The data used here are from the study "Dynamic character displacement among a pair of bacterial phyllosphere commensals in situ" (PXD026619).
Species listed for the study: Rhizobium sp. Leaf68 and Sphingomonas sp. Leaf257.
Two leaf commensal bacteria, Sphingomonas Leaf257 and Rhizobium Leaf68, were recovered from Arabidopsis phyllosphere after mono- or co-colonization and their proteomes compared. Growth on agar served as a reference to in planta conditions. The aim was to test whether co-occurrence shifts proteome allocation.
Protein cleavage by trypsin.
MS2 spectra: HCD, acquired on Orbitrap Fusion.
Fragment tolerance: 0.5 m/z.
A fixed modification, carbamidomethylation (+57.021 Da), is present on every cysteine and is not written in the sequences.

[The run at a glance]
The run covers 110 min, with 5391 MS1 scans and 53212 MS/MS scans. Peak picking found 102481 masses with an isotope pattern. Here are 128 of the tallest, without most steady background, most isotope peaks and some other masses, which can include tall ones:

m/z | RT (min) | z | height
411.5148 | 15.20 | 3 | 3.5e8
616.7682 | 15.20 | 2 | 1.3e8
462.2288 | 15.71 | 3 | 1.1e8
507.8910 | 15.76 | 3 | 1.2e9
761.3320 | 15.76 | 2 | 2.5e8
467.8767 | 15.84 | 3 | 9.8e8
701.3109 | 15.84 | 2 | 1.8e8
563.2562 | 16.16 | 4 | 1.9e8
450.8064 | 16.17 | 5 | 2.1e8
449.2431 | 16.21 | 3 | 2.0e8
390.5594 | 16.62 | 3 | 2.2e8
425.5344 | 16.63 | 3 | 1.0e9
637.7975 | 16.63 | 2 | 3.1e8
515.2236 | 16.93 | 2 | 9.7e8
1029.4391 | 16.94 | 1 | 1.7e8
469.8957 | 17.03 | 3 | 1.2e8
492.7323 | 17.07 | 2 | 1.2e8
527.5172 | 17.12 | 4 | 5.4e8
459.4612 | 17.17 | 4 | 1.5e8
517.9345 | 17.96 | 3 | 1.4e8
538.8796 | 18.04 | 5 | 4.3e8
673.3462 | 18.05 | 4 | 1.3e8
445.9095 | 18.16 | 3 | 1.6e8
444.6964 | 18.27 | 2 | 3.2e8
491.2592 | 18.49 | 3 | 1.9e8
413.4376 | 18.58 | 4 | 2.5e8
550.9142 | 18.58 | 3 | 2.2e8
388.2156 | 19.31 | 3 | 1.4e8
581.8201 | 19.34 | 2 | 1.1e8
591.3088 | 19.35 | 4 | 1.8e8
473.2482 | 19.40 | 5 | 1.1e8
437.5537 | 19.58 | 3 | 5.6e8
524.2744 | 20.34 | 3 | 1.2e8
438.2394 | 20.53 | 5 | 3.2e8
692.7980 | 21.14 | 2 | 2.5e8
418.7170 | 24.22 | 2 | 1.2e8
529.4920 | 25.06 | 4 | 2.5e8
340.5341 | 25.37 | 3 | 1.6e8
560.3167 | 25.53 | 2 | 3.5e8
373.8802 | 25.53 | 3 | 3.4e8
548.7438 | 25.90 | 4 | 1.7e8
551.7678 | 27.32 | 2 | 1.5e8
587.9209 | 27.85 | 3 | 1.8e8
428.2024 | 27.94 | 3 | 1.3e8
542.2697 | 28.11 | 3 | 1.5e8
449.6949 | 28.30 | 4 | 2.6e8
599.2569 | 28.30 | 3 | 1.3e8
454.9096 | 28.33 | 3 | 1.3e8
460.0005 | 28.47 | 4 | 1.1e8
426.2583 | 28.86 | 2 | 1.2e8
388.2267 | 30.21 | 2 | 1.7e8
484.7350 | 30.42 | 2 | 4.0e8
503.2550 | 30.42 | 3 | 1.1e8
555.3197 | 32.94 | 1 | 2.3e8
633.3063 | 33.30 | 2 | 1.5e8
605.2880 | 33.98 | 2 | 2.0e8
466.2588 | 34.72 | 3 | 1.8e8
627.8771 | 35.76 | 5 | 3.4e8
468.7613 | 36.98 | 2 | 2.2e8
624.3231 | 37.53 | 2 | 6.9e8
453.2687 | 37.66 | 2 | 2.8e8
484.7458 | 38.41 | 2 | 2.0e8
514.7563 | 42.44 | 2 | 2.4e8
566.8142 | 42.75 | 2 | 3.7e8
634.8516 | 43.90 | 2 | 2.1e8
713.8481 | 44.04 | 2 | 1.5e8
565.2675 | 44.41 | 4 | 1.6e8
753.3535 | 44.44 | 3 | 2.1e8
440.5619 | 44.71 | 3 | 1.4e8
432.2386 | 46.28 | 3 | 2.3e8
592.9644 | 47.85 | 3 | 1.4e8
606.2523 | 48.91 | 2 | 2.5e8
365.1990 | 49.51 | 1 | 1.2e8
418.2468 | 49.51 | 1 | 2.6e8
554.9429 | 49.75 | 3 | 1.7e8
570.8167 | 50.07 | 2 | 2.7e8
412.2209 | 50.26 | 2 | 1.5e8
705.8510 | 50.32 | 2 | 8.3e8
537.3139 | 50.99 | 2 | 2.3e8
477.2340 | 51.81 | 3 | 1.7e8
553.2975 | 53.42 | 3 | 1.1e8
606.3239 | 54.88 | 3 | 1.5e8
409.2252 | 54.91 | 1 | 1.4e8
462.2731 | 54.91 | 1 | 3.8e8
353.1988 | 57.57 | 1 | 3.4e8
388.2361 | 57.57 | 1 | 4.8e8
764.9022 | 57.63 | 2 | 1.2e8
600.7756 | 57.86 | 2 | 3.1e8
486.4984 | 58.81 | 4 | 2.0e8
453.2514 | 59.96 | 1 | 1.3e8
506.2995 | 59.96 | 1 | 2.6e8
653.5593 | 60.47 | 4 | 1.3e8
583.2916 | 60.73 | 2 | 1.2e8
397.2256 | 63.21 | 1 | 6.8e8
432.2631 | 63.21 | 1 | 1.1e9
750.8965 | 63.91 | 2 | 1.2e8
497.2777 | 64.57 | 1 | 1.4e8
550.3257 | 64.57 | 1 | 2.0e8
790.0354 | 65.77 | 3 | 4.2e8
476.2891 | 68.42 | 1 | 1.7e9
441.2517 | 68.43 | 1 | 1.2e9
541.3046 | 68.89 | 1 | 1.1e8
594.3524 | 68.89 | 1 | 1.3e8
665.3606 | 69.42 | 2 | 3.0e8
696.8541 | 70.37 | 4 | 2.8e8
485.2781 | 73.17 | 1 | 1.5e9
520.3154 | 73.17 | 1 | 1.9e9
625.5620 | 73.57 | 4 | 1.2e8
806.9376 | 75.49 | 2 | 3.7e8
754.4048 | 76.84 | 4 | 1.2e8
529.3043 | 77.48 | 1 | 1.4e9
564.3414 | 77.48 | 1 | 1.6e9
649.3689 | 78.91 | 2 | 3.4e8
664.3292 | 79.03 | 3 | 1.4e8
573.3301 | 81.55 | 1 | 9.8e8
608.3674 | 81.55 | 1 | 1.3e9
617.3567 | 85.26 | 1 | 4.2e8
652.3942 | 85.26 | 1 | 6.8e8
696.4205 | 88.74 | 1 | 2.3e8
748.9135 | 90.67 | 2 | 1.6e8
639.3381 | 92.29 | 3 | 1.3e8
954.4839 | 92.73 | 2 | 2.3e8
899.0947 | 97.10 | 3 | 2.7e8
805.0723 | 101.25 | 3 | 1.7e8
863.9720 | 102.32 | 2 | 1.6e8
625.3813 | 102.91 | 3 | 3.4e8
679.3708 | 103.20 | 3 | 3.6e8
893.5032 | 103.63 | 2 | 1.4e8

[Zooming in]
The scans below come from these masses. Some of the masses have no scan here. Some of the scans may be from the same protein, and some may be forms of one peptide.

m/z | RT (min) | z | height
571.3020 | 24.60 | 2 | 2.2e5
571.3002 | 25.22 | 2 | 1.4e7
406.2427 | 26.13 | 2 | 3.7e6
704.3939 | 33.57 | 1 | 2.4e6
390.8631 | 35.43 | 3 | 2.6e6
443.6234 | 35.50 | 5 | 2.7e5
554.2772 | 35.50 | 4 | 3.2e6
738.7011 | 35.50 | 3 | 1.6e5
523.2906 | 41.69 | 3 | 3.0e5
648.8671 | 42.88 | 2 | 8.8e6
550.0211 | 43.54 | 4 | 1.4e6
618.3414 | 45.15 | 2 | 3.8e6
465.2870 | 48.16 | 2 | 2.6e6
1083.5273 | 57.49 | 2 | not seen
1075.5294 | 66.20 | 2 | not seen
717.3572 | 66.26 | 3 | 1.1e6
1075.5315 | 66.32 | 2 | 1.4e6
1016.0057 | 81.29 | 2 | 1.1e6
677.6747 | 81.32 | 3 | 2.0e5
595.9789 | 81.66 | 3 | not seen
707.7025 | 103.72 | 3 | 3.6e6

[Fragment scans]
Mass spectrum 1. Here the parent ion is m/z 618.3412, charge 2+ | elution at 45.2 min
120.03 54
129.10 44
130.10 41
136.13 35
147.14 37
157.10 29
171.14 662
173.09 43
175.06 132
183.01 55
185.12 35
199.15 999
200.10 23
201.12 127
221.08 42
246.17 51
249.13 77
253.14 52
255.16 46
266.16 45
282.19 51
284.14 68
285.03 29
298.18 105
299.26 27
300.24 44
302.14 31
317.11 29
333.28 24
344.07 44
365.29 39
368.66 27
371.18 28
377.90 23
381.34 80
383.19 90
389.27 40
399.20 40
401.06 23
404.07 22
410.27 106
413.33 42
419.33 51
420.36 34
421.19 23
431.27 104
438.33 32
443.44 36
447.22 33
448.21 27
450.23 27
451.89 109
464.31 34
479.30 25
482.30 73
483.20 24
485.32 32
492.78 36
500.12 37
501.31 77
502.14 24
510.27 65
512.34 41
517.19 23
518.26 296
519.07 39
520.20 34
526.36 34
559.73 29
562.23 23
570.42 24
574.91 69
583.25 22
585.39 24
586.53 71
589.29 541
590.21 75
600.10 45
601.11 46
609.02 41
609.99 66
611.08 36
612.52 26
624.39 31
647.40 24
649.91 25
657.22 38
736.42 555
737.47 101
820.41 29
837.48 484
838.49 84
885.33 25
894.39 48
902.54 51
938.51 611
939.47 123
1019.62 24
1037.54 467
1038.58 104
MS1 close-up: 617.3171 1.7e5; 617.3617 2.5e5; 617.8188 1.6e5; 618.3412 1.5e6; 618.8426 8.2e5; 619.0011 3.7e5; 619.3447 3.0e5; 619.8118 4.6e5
Interpretation: VVVTTFASNAAR (confidence 0.99)
Fragment ions: y1 (175.06) | y2 (246.17) | y3 (317.11) | y4 (431.27) | y5 (518.26) | y6 (589.29) | y7 (736.42) | y8 (837.48) | y9 (938.51) | y10 (1037.54) | b2 (199.15) | b3 (298.18) | b4 (399.20) | b6 (647.40) | y1-18 (157.10) | y8-17 (820.41) | y8-18^2 (410.27) | y10-18 (1019.62) | b4-18 (381.34) | b5-18 (482.30) | b9-17 (902.54) | a2 (171.14) | F immonium (120.03) | b5-18 isotope (483.20) | y5 isotope (519.07) | y6 isotope (590.21) | y7 isotope (737.47) | y8 isotope (838.49) | y9 isotope (939.47) | y10 isotope (1038.58)

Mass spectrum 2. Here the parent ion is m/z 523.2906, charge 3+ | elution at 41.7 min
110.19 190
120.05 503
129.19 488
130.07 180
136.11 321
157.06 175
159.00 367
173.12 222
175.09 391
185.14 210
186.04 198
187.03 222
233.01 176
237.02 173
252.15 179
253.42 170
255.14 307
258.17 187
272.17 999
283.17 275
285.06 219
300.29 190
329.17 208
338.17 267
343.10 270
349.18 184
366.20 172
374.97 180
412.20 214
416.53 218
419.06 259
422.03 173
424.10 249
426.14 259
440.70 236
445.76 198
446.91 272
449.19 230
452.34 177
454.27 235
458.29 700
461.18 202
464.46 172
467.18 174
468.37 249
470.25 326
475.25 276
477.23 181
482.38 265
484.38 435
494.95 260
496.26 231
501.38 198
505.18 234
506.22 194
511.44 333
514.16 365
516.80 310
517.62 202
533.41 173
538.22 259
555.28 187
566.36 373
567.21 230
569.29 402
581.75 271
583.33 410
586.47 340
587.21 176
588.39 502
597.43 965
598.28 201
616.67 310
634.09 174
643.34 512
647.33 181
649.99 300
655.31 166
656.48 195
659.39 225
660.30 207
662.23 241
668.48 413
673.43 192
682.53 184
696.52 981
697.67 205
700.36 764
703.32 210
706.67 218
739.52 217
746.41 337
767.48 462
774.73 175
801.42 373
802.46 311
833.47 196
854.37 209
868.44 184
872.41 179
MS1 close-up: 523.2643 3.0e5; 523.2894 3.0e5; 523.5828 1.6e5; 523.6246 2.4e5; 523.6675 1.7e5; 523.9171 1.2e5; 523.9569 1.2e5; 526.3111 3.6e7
Interpretation: DRVLIVATGGQGEPR (confidence 0.99)
Fragment ions: y1 (175.09) | y4 (458.29) | y5 (586.47) | y6 (643.34) | y7 (700.36) | y8 (801.42) | y9 (872.41) | b4 (484.38) | b5 (597.43) | b6 (696.52) | b7 (767.48) | b2-17 or y2-17 (255.14) | y2 or b2 (272.17) | b5 isotope (598.28)

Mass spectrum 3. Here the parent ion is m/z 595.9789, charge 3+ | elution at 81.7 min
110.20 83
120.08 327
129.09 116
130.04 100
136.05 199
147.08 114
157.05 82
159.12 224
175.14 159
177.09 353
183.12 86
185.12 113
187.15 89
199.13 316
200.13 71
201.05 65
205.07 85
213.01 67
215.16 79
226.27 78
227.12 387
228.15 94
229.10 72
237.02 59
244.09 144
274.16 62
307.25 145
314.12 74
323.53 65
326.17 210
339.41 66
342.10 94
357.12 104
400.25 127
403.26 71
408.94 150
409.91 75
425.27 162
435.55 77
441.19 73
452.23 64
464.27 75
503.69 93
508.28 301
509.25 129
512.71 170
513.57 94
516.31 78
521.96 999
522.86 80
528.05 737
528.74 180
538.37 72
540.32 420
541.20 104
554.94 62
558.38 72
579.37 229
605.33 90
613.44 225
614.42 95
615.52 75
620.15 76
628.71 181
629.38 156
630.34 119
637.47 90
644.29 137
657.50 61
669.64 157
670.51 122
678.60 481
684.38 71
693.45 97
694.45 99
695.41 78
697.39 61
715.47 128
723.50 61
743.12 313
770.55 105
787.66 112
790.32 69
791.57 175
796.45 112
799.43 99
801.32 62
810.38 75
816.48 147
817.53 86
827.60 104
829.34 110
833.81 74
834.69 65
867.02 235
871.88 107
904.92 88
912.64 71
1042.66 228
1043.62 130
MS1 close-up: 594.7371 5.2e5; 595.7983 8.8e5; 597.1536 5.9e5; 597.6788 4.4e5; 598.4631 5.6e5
Interpretation: GFPEVVDPETAMRLPK (confidence 0.99)
Fragment ions: y1 (147.08) | y2 (244.09) | y3 (357.12) | y5 (644.29) | y7 (816.48) | y7^2 (408.94) | y9 (1042.66) | y9^2 (521.96) | y10^2 (579.37) | y12^2 (678.60) | y13^2 (743.12) | y14^2 (791.57) | y14^3 (528.05) | b2 (205.07) | b6 (629.38) | b12^2 (637.47) | y1-18 (129.09) | y2-17 (227.12) | y6-18 (697.39) | y7-17 (799.43) | b2-18 (187.15) | a2 (177.09) | a3 (274.16) | y6 or b13^2 (715.47) | F immonium (120.08) | y7 isotope (817.53) | y9 isotope (1043.62)

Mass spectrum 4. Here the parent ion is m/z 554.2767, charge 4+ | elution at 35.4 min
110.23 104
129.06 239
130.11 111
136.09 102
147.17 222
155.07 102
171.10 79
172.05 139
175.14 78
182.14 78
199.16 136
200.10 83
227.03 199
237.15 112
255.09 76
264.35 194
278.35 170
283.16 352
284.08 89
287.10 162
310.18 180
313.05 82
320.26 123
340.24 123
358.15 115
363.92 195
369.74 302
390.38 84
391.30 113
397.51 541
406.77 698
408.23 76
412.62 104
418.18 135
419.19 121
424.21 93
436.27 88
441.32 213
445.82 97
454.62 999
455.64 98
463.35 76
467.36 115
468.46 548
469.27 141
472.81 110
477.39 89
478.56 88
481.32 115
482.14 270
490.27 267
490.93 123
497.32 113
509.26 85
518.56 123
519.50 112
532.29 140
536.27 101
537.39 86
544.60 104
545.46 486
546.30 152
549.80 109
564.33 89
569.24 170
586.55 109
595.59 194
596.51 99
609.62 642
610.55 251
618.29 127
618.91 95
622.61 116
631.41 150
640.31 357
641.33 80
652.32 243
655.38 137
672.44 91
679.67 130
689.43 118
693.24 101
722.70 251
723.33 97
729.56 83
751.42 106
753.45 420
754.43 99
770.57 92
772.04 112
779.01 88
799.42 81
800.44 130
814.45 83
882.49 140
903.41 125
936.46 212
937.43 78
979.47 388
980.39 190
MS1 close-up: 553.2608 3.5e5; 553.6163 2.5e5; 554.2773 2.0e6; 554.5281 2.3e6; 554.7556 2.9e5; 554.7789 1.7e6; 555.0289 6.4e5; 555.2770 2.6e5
Interpretation: QAHVHVSGHPGQPELAQMYK (confidence 0.99)
Fragment ions: y1 (147.17) | y2 (310.18) | y3 (441.32) | y4 (569.24) | y5 (640.31) | y6 (753.45) | y7 (882.49) | y8 (979.47) | y11^2 (631.41) | y14^2 (772.04) | b4 (436.27) | b6 (672.44) | b9^2 (477.39) | b12^2 (618.29) | b2-18 (182.14) | b12-18^2 (609.62) | a4 (408.23) | H immonium (110.23) | Y immonium (136.09) | y5 isotope (641.33) | y6 isotope (754.43) | y8 isotope (980.39)

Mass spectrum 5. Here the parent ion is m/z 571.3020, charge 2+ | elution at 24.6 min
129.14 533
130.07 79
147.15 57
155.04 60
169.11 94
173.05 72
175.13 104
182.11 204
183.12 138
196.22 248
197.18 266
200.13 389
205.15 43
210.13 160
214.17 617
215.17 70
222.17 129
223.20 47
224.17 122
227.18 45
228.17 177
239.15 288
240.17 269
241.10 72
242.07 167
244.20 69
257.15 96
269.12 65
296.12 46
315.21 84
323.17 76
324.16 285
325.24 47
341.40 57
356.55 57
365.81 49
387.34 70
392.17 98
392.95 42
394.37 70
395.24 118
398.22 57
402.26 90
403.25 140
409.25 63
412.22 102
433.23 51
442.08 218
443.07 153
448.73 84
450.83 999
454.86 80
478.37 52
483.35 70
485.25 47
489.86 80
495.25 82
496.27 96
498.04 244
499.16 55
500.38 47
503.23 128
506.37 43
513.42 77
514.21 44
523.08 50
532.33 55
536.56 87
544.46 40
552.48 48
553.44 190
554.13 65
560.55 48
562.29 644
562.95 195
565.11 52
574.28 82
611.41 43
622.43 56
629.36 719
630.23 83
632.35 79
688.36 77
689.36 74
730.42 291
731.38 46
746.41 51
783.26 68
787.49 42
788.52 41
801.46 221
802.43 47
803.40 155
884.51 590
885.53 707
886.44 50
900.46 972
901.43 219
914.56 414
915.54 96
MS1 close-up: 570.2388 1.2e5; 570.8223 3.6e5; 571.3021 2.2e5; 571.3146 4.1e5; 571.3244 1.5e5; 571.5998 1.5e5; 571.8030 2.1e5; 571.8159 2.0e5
Interpretation: QIPGNETAVGR (confidence 0.99)
Fragment ions: y1 (175.13) | y4 (402.26) | y5 (503.23) | y6 (632.35) | y7 (746.41) | y8 (803.40) | y9 (900.46) | y9^2 (450.83) | b2 (242.07) | y5-18 (485.25) | b2-18 (224.17) | a2 (214.17) | prec-18^2 (562.29) | y9 isotope (901.43)

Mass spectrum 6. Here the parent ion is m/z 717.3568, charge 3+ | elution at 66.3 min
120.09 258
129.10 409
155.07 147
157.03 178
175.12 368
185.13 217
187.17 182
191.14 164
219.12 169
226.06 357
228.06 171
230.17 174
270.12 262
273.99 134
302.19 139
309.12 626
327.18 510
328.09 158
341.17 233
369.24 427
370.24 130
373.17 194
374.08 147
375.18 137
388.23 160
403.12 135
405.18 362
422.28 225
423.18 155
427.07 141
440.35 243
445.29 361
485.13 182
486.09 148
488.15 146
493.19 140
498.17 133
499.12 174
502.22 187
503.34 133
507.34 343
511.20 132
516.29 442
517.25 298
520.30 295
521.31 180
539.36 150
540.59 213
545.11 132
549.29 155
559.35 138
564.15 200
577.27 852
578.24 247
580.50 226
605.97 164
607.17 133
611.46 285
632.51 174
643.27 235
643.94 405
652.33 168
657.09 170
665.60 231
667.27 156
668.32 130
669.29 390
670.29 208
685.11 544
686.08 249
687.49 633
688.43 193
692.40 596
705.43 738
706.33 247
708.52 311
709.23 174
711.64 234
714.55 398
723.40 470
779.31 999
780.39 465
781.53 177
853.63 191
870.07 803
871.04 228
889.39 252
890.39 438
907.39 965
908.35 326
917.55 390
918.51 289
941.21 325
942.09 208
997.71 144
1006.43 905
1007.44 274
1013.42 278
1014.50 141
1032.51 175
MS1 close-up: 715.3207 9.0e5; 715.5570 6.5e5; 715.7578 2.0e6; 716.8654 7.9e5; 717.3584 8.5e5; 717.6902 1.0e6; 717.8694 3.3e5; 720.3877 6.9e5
Interpretation: FATTQGVPQTLVQSDGDMVR (confidence 0.99)
Fragment ions: y1 (175.12) | y3 (405.18) | y4 (520.30) | y5 (577.27) | y6 (692.40) | y7 (779.31) | y8 (907.39) | y9 (1006.43) | y13^2 (723.40) | b2 (219.12) | b5 (549.29) | b7 (705.43) | b10^2 (516.29) | y3-17 (388.23) | y4-18 (502.22) | y8-18 (889.39) | b3-18 (302.19) | b10-18^2 (507.34) | a2 (191.14) | prec-18^3 (711.64) | F immonium (120.09) | y5 isotope (578.24) | b7 isotope (706.33) | y7 isotope (780.39) | y8 isotope (908.35) | y9 isotope (1007.44)

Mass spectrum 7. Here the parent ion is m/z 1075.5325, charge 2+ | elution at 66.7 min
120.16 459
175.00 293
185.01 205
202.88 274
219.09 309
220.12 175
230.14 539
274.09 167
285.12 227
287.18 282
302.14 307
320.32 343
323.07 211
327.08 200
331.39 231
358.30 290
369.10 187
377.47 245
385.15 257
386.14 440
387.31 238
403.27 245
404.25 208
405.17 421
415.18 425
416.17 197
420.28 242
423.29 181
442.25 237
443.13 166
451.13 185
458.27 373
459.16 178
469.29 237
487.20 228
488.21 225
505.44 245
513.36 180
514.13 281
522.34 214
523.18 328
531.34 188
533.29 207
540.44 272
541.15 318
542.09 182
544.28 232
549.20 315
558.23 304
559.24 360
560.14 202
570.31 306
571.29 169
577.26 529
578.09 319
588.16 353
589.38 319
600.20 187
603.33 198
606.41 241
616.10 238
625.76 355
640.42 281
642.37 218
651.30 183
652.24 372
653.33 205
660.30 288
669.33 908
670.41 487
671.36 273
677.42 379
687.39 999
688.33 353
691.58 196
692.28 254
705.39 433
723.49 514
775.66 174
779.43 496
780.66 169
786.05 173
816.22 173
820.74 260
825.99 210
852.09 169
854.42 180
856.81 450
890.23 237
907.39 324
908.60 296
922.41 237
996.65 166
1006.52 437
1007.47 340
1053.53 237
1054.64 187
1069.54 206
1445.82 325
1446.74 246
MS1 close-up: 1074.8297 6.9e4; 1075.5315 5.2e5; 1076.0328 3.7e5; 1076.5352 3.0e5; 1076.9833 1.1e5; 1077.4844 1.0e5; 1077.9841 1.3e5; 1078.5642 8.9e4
The same neutral mass as scan 6, in a different charge state and at about the same time. The peaks in common include scan 6's y1, y3, y5, y6, y7, y8, y9 and y13^2.
Interpretation: FATTQGVPQTLVQSDGDMVR (confidence 0.99)
Fragment ions: y1 (175.00) | y2 (274.09) | y3 (405.17) | y5 (577.26) | y6 (692.28) | y7 (779.43) | y8 (907.39) | y9 (1006.52) | y13 (1445.82) | y13^2 (723.49) | b2 (219.09) | b3 (320.32) | b5 (549.20) | b6 (606.41) | b7 (705.39) | b3-18 (302.14) | b4-18 (403.27) | b5-18 (531.34) | b7-18 (687.39) | b7-18 isotope (688.33) | y9 isotope (1007.47) | y13 isotope (1446.74)

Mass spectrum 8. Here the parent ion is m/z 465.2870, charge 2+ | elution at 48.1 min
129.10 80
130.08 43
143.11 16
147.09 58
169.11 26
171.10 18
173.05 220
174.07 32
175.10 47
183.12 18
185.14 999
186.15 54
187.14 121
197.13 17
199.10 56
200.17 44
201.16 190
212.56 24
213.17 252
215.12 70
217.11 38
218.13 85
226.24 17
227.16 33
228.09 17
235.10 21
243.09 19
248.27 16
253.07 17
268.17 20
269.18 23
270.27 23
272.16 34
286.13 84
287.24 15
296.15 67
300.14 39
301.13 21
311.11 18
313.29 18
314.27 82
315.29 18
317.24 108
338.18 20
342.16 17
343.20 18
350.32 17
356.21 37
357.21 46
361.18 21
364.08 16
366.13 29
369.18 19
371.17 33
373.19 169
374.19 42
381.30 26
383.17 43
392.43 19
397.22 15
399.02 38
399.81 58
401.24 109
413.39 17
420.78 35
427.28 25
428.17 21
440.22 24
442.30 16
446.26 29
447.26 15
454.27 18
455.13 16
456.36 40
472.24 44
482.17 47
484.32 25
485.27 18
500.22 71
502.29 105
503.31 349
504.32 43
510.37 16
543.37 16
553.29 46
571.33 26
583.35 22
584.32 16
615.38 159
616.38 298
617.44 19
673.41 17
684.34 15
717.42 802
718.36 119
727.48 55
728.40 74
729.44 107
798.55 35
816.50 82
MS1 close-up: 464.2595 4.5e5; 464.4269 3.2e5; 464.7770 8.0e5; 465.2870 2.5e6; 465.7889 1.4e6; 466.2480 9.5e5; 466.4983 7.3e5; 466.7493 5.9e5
Interpretation: LVTLGEVAK (confidence 0.99)
Fragment ions: y1 (147.09) | y2 (218.13) | y3 (317.24) | y4 (446.26) | y5 (503.31) | y6 (616.38) | y7 (717.42) | y8 (816.50) | b2 (213.17) | b3 (314.27) | b4 (427.28) | b5 (484.32) | y1-18 (129.10) | y2-17 (201.16) | y8-18 (798.55) | b3-18 (296.15) | a2 (185.14) | a3 (286.13) | y5 isotope (504.32) | y6 isotope (617.44) | y7 isotope (718.36)

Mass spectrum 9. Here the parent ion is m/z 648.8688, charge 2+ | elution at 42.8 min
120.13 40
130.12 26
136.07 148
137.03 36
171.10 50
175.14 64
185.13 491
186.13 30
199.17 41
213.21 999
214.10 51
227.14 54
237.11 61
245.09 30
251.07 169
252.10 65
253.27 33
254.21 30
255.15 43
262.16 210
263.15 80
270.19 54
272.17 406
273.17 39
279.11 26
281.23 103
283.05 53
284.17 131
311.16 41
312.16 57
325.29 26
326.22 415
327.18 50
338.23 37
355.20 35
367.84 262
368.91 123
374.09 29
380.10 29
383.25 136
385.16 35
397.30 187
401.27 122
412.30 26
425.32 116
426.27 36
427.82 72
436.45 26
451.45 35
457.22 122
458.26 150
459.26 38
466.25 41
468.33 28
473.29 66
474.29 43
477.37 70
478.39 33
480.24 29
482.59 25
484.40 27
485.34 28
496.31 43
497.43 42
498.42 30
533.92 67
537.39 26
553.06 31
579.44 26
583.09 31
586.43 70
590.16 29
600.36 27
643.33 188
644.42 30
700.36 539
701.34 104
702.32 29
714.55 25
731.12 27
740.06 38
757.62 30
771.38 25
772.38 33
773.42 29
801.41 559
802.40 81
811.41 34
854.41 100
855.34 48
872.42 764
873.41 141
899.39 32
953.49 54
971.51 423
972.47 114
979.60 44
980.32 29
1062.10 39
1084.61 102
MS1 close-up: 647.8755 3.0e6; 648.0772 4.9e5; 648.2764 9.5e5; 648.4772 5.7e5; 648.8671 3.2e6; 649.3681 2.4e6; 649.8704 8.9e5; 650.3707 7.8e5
Compared with scan 2, the neutral mass is about 271.13 Da lighter. Recurring here: that scan's y1, y4, y5, y6, y7, y8 and y9. Moved by the same mass: scan 2's b4 to 213.21 (b2 here), b5 to 326.22 (b3 here), b6 to 425.32 (b4 here), b7 to 496.31 (b5 here).
Interpretation: VLIVATGGQGEPR (confidence 0.99)
Fragment ions: y1 (175.14) | y2 (272.17) | y3 (401.27) | y4 (458.26) | y5 (586.43) | y6 (643.33) | y7 (700.36) | y8 (801.41) | y9 (872.42) | y10 (971.51) | y11 (1084.61) | b2 (213.21) | b3 (326.22) | b4 (425.32) | b5 (496.31) | y2-17 (255.15) | y3-18 (383.25) | y9-18 (854.41) | y10-18 (953.49) | b6-18 (579.44) | a2 (185.13) | a4 (397.30) | a5 (468.33) | b4 isotope (426.27) | y4 isotope (459.26) | y6 isotope (644.42) | y7 isotope (701.34) | y8 isotope (802.40) | y9 isotope (873.41) | y10 isotope (972.47)

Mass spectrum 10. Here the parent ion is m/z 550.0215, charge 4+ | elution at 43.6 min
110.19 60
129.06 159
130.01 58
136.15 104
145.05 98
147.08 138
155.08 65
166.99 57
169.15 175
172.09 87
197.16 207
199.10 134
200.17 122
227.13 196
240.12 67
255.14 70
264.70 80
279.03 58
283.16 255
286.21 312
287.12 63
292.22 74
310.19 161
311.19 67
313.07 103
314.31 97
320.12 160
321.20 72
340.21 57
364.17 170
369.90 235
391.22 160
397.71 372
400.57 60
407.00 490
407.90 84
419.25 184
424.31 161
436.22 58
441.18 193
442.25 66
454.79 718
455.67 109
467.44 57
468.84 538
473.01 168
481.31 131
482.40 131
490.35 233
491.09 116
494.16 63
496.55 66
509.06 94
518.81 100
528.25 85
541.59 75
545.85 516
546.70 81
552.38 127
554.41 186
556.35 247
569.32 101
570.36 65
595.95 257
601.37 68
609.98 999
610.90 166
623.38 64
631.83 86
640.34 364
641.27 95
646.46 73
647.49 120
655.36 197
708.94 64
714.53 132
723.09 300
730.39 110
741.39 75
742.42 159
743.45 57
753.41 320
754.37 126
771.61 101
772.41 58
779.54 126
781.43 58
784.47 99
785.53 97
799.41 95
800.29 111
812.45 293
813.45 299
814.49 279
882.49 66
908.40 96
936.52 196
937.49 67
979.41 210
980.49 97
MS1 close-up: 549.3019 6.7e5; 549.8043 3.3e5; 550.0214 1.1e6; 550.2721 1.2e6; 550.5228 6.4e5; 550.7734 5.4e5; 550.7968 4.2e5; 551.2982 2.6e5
Against scan 4, the neutral mass is about 17.02 Da lighter. The peaks in common include that scan's y1, y2, y3, y4, y5, y6, y7 and y8. Shifted by that mass, divided by the ion's charge: scan 4's b4 to 419.25, b6 to 655.36, b9^2 to 468.84, b12^2 to 609.98.
Interpretation: [Gln->pyro-Glu]-QAHVHVSGHPGQPELAQMYK (confidence 0.99)
Fragment ions: y1 (147.08) | y2 (310.19) | y3 (441.18) | y4 (569.32) | y5 (640.34) | y6 (753.41) | y7 (882.49) | y8 (979.41) | y9^2 (554.41) | b3 (320.12) | b4 (419.25) | b5 (556.35) | b6 (655.36) | b7 (742.42) | b8 (799.41) | b9 (936.52) | b9^2 (468.84) | b12^2 (609.98) | b12^3 (407.00) | b14^2 (723.09) | b15^2 (779.54) | b8-18 (781.43) | a2 (155.08) | H immonium (110.19) | Y immonium (136.15) | y3 isotope (442.25) | y5 isotope (641.27) | b7 isotope (743.45) | y6 isotope (754.37) | b9 isotope (937.49) | y8 isotope (980.49)

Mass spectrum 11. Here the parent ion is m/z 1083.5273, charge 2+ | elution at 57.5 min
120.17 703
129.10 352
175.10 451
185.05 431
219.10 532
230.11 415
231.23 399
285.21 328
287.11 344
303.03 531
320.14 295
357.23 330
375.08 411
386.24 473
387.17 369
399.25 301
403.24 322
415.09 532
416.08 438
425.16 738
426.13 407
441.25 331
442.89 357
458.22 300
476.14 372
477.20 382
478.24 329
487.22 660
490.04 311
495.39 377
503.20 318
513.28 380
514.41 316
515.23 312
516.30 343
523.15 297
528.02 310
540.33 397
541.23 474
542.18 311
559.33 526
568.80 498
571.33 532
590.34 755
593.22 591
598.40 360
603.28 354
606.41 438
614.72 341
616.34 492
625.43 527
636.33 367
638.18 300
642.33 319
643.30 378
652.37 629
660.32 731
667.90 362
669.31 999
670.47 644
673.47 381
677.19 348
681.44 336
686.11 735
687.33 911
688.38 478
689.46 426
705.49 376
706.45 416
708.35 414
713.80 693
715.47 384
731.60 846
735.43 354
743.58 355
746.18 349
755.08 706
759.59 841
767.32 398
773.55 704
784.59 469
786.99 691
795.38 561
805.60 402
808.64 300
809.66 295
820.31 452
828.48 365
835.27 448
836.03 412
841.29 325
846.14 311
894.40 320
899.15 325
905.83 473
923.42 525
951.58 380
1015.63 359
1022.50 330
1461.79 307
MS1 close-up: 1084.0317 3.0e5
Against scan 7, the neutral mass is about 15.99 Da heavier. The peaks in common include that scan's b2, b3, b6, b7 and y1. Shifted by that mass: that scan's y5 to 593.22, y6 to 708.35, y7 to 795.38, y8 to 923.42, y9 to 1022.50.
Interpretation: FATTQGVPQTLVQSDGDM[Oxidation]VR (confidence 0.99)
Fragment ions: y1 (175.10) | y5 (593.22) | y6 (708.35) | y7 (795.38) | y8 (923.42) | y9 (1022.50) | y13 (1461.79) | y13^2 (731.60) | b2 (219.10) | b3 (320.14) | b6 (606.41) | b7 (705.49) | b7-18 (687.33) | b4-18 or y3-18 (403.24) | b7-18 isotope (688.38)

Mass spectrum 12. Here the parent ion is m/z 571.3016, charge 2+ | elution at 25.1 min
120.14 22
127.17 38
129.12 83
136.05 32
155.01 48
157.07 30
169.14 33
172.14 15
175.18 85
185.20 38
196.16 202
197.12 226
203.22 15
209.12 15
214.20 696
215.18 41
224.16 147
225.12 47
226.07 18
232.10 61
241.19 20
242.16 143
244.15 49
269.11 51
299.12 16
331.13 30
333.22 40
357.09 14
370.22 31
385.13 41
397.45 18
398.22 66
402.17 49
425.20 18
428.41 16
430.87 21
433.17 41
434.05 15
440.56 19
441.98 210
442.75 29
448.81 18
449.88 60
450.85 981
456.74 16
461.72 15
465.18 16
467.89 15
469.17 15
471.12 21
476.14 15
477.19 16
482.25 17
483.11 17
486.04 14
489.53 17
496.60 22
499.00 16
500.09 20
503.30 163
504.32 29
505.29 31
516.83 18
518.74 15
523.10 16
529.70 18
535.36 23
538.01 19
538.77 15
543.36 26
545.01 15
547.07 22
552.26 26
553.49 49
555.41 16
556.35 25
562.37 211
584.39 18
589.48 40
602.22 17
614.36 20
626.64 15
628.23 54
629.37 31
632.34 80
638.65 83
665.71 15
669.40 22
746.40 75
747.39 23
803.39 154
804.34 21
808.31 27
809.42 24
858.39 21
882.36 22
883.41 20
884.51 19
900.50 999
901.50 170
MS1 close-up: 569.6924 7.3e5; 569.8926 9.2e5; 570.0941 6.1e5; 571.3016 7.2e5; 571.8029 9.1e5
The same precursor as scan 5 and at about the same time. Shared peaks include scan 5's b2, y1, y5, y6, y7, y8, y9 and y9^2.
Interpretation: QIPGNETAVGR (confidence 0.99)
Fragment ions: y1 (175.18) | y2 (232.10) | y3 (331.13) | y5 (503.30) | y6 (632.34) | y7 (746.40) | y8 (803.39) | y9 (900.50) | y9^2 (450.85) | b2 (242.16) | y1-18 (157.07) | y9-18^2 (441.98) | b2-18 (224.16) | a2 (214.20) | prec-18^2 (562.37) | y5 isotope (504.32) | y7 isotope (747.39) | y8 isotope (804.34) | y9 isotope (901.50)

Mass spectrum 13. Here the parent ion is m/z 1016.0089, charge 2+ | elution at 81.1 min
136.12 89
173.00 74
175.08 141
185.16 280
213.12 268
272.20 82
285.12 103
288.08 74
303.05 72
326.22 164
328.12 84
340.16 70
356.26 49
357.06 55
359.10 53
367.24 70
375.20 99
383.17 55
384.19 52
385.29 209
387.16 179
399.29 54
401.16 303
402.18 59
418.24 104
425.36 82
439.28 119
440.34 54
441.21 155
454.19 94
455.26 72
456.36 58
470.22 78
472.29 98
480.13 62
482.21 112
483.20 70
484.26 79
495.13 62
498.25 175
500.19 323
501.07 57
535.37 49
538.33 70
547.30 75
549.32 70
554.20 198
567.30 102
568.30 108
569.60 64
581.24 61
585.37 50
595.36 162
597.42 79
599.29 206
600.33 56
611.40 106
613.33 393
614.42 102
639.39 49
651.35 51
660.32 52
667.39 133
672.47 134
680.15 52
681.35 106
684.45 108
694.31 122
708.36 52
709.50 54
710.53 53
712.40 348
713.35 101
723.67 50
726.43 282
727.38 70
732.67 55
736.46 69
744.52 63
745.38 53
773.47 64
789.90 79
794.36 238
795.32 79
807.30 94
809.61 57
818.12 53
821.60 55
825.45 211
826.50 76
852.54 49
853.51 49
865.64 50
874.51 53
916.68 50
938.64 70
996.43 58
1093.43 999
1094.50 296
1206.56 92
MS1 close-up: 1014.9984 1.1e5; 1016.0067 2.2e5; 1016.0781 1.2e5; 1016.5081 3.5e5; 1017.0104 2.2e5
Interpretation: LVLDGDVILPSDGSTMNER (confidence 0.99)
Fragment ions: y1 (175.08) | y3 (418.24) | y4 (549.32) | y7 (794.36) | y9 (996.43) | y10 (1093.43) | y10^2 (547.30) | y11 (1206.56) | y12^2 (660.32) | b2 (213.12) | b3 (326.22) | b4 (441.21) | b5 (498.25) | b6 (613.33) | b7 (712.40) | b8 (825.45) | b9 (938.64) | y3-17 (401.16) | b6-18 (595.36) | b7-18 (694.31) | a2 (185.16) | a5 (470.22) | a6 (585.37) | a7 (684.45) | y3-17 isotope (402.18) | b6 isotope (614.42) | b7 isotope (713.35) | y7 isotope (795.32) | b8 isotope (826.50) | y10 isotope (1094.50)

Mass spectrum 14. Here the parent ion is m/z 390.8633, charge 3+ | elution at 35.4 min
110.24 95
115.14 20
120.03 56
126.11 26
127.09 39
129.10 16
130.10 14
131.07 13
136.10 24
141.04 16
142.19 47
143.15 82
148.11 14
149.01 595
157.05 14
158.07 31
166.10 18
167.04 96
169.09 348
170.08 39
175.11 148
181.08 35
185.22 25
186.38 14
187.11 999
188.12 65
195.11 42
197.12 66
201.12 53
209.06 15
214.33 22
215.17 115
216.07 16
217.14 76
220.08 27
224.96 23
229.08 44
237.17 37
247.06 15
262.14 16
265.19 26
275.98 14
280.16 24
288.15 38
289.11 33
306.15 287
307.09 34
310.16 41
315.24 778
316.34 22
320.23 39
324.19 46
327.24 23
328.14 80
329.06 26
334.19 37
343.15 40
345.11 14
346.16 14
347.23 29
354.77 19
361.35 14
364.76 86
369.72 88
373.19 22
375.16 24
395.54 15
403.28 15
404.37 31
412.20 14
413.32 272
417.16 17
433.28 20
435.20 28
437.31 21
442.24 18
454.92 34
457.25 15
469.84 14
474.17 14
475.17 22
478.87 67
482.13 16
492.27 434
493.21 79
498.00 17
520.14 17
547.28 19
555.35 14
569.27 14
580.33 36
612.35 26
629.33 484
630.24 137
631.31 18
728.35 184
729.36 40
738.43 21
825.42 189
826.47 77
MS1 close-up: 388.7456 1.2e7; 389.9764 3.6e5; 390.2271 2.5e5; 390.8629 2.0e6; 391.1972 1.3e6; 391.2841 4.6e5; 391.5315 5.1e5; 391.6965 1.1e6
Interpretation: TLMPVHGEMR (confidence 0.99)
Fragment ions: y1 (175.11) | y2 (306.15) | y3 (435.20) | y4 (492.27) | y5 (629.33) | y5^2 (315.24) | y6 (728.35) | y6^2 (364.76) | y7 (825.42) | y7^2 (413.32) | y8^2 (478.87) | b2 (215.17) | b8^2 (433.28) | y1-17 (158.07) | y2-18 (288.15) | y4-17 (475.17) | b2-18 (197.12) | b3-18 (328.14) | a2 (187.11) | H immonium (110.24) | y4 isotope (493.21) | y5 isotope (630.24) | y6 isotope (729.36) | y7 isotope (826.47)

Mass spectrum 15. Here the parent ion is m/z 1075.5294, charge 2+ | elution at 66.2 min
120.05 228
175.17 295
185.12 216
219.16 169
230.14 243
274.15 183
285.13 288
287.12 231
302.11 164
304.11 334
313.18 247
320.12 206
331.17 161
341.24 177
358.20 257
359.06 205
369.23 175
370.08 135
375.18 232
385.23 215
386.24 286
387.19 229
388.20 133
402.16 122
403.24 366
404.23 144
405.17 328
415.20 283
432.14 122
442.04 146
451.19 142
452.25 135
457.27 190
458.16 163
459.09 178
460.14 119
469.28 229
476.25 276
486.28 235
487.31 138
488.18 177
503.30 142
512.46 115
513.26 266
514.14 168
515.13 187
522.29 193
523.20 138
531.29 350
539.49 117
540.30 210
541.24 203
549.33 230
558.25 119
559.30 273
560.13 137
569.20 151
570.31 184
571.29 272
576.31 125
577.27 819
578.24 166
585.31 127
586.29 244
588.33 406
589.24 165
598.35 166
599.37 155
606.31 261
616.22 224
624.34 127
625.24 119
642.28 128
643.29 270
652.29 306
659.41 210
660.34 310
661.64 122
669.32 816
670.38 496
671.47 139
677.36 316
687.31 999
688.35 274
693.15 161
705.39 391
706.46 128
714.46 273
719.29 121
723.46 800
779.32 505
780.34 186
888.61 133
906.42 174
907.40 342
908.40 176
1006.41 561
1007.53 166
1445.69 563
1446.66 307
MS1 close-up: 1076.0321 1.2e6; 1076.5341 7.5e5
Same neutral mass as scan 6, at another charge and at about the same time. The peaks in common include scan 6's b7, y1, y3, y5, y7, y8, y9 and y13^2.
Interpretation: FATTQGVPQTLVQSDGDMVR (confidence 0.99)
Fragment ions: y1 (175.17) | y2 (274.15) | y3 (405.17) | y5 (577.27) | y7 (779.32) | y8 (907.40) | y9 (1006.41) | y13 (1445.69) | y13^2 (723.46) | b2 (219.16) | b3 (320.12) | b5 (549.33) | b6 (606.31) | b7 (705.39) | y5-18 (559.30) | b3-18 (302.11) | b4-18 (403.24) | b5-18 (531.29) | b6-18 (588.33) | b7-18 (687.31) | a7 (677.36) | b7 isotope (706.46) | y7 isotope (780.34) | y8 isotope (908.40) | y9 isotope (1007.53) | y13 isotope (1446.66)

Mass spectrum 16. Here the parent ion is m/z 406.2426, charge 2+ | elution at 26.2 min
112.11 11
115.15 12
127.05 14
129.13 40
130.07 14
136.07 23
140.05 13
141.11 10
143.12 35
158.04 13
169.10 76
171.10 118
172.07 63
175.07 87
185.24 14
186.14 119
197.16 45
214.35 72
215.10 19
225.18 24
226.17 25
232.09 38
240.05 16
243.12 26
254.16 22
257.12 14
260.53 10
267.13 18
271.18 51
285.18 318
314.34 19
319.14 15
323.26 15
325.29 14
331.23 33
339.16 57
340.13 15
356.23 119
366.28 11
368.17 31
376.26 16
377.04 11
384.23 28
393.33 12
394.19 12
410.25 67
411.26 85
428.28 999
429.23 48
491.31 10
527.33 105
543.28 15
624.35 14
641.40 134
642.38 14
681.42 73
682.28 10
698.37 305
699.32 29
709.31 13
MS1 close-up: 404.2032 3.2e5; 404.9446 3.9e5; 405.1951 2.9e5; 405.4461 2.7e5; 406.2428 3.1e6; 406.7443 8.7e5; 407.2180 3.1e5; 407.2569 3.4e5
Interpretation: IGNVPVGR (confidence 0.99)
Fragment ions: y1 (175.07) | y2 (232.09) | y3 (331.23) | y4 (428.28) | y5 (527.33) | y6 (641.40) | y7 (698.37) | b2 (171.10) | b3 (285.18) | b4 (384.23) | y4-18 (410.25) | y4-17 (411.26) | y7-17 (681.42) | a2 (143.12) | a4 (356.23) | y4 isotope (429.23) | y6 isotope (642.38) | y7-17 isotope (682.28) | y7 isotope (699.32)

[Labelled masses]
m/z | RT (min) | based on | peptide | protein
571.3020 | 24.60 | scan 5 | QIPGNETAVGR | RNA-metabolising metallo-beta-lactamase (A0A147HY65)
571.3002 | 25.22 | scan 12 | QIPGNETAVGR | RNA-metabolising metallo-beta-lactamase (A0A147HY65)
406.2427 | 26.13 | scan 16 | IGNVPVGR | RNA-metabolising metallo-beta-lactamase (A0A147HY65)
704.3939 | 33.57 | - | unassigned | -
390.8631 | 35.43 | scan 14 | TLMPVHGEMR | RNA-metabolising metallo-beta-lactamase (A0A147HY65)
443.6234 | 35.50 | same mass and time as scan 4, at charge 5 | QAHVHVSGHPGQPELAQMYK | RNA-metabolising metallo-beta-lactamase (A0A147HY65)
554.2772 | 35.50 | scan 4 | QAHVHVSGHPGQPELAQMYK | RNA-metabolising metallo-beta-lactamase (A0A147HY65)
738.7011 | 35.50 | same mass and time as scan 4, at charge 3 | QAHVHVSGHPGQPELAQMYK | RNA-metabolising metallo-beta-lactamase (A0A147HY65)
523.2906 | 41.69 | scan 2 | DRVLIVATGGQGEPR | RNA-metabolising metallo-beta-lactamase (A0A147HY65)
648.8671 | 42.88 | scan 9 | VLIVATGGQGEPR | RNA-metabolising metallo-beta-lactamase (A0A147HY65)
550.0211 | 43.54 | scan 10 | [Gln->pyro-Glu]-QAHVHVSGHPGQPELAQMYK | RNA-metabolising metallo-beta-lactamase (A0A147HY65)
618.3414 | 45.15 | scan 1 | VVVTTFASNAAR | RNA-metabolising metallo-beta-lactamase (A0A147HY65)
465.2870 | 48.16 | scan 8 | LVTLGEVAK | RNA-metabolising metallo-beta-lactamase (A0A147HY65)
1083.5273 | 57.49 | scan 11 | FATTQGVPQTLVQSDGDM[Oxidation]VR | a variant or close relative of RNA-metabolising metallo-beta-lactamase (A0A147HY65)
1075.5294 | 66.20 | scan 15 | FATTQGVPQTLVQSDGDMVR | a variant or close relative of RNA-metabolising metallo-beta-lactamase (A0A147HY65)
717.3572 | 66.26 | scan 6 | FATTQGVPQTLVQSDGDMVR | a variant or close relative of RNA-metabolising metallo-beta-lactamase (A0A147HY65)
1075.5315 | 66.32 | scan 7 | FATTQGVPQTLVQSDGDMVR | a variant or close relative of RNA-metabolising metallo-beta-lactamase (A0A147HY65)
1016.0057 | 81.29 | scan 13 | LVLDGDVILPSDGSTMNER | RNA-metabolising metallo-beta-lactamase (A0A147HY65)
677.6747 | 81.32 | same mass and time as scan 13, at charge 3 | LVLDGDVILPSDGSTMNER | RNA-metabolising metallo-beta-lactamase (A0A147HY65)
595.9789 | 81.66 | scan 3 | GFPEVVDPETAMRLPK | a variant or close relative of RNA-metabolising metallo-beta-lactamase (A0A147HY65)
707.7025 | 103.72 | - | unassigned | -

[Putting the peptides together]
- Scans 1, 2, 3, 4, 5, 6, 7, 8, 9, 10, 11, 12, 13, 14, 15 and 16: 11 peptides of RNA-metabolising metallo-beta-lactamase (NS319_09305, A0A147HY65, Sphingomonas sanguinis) or of its close relatives.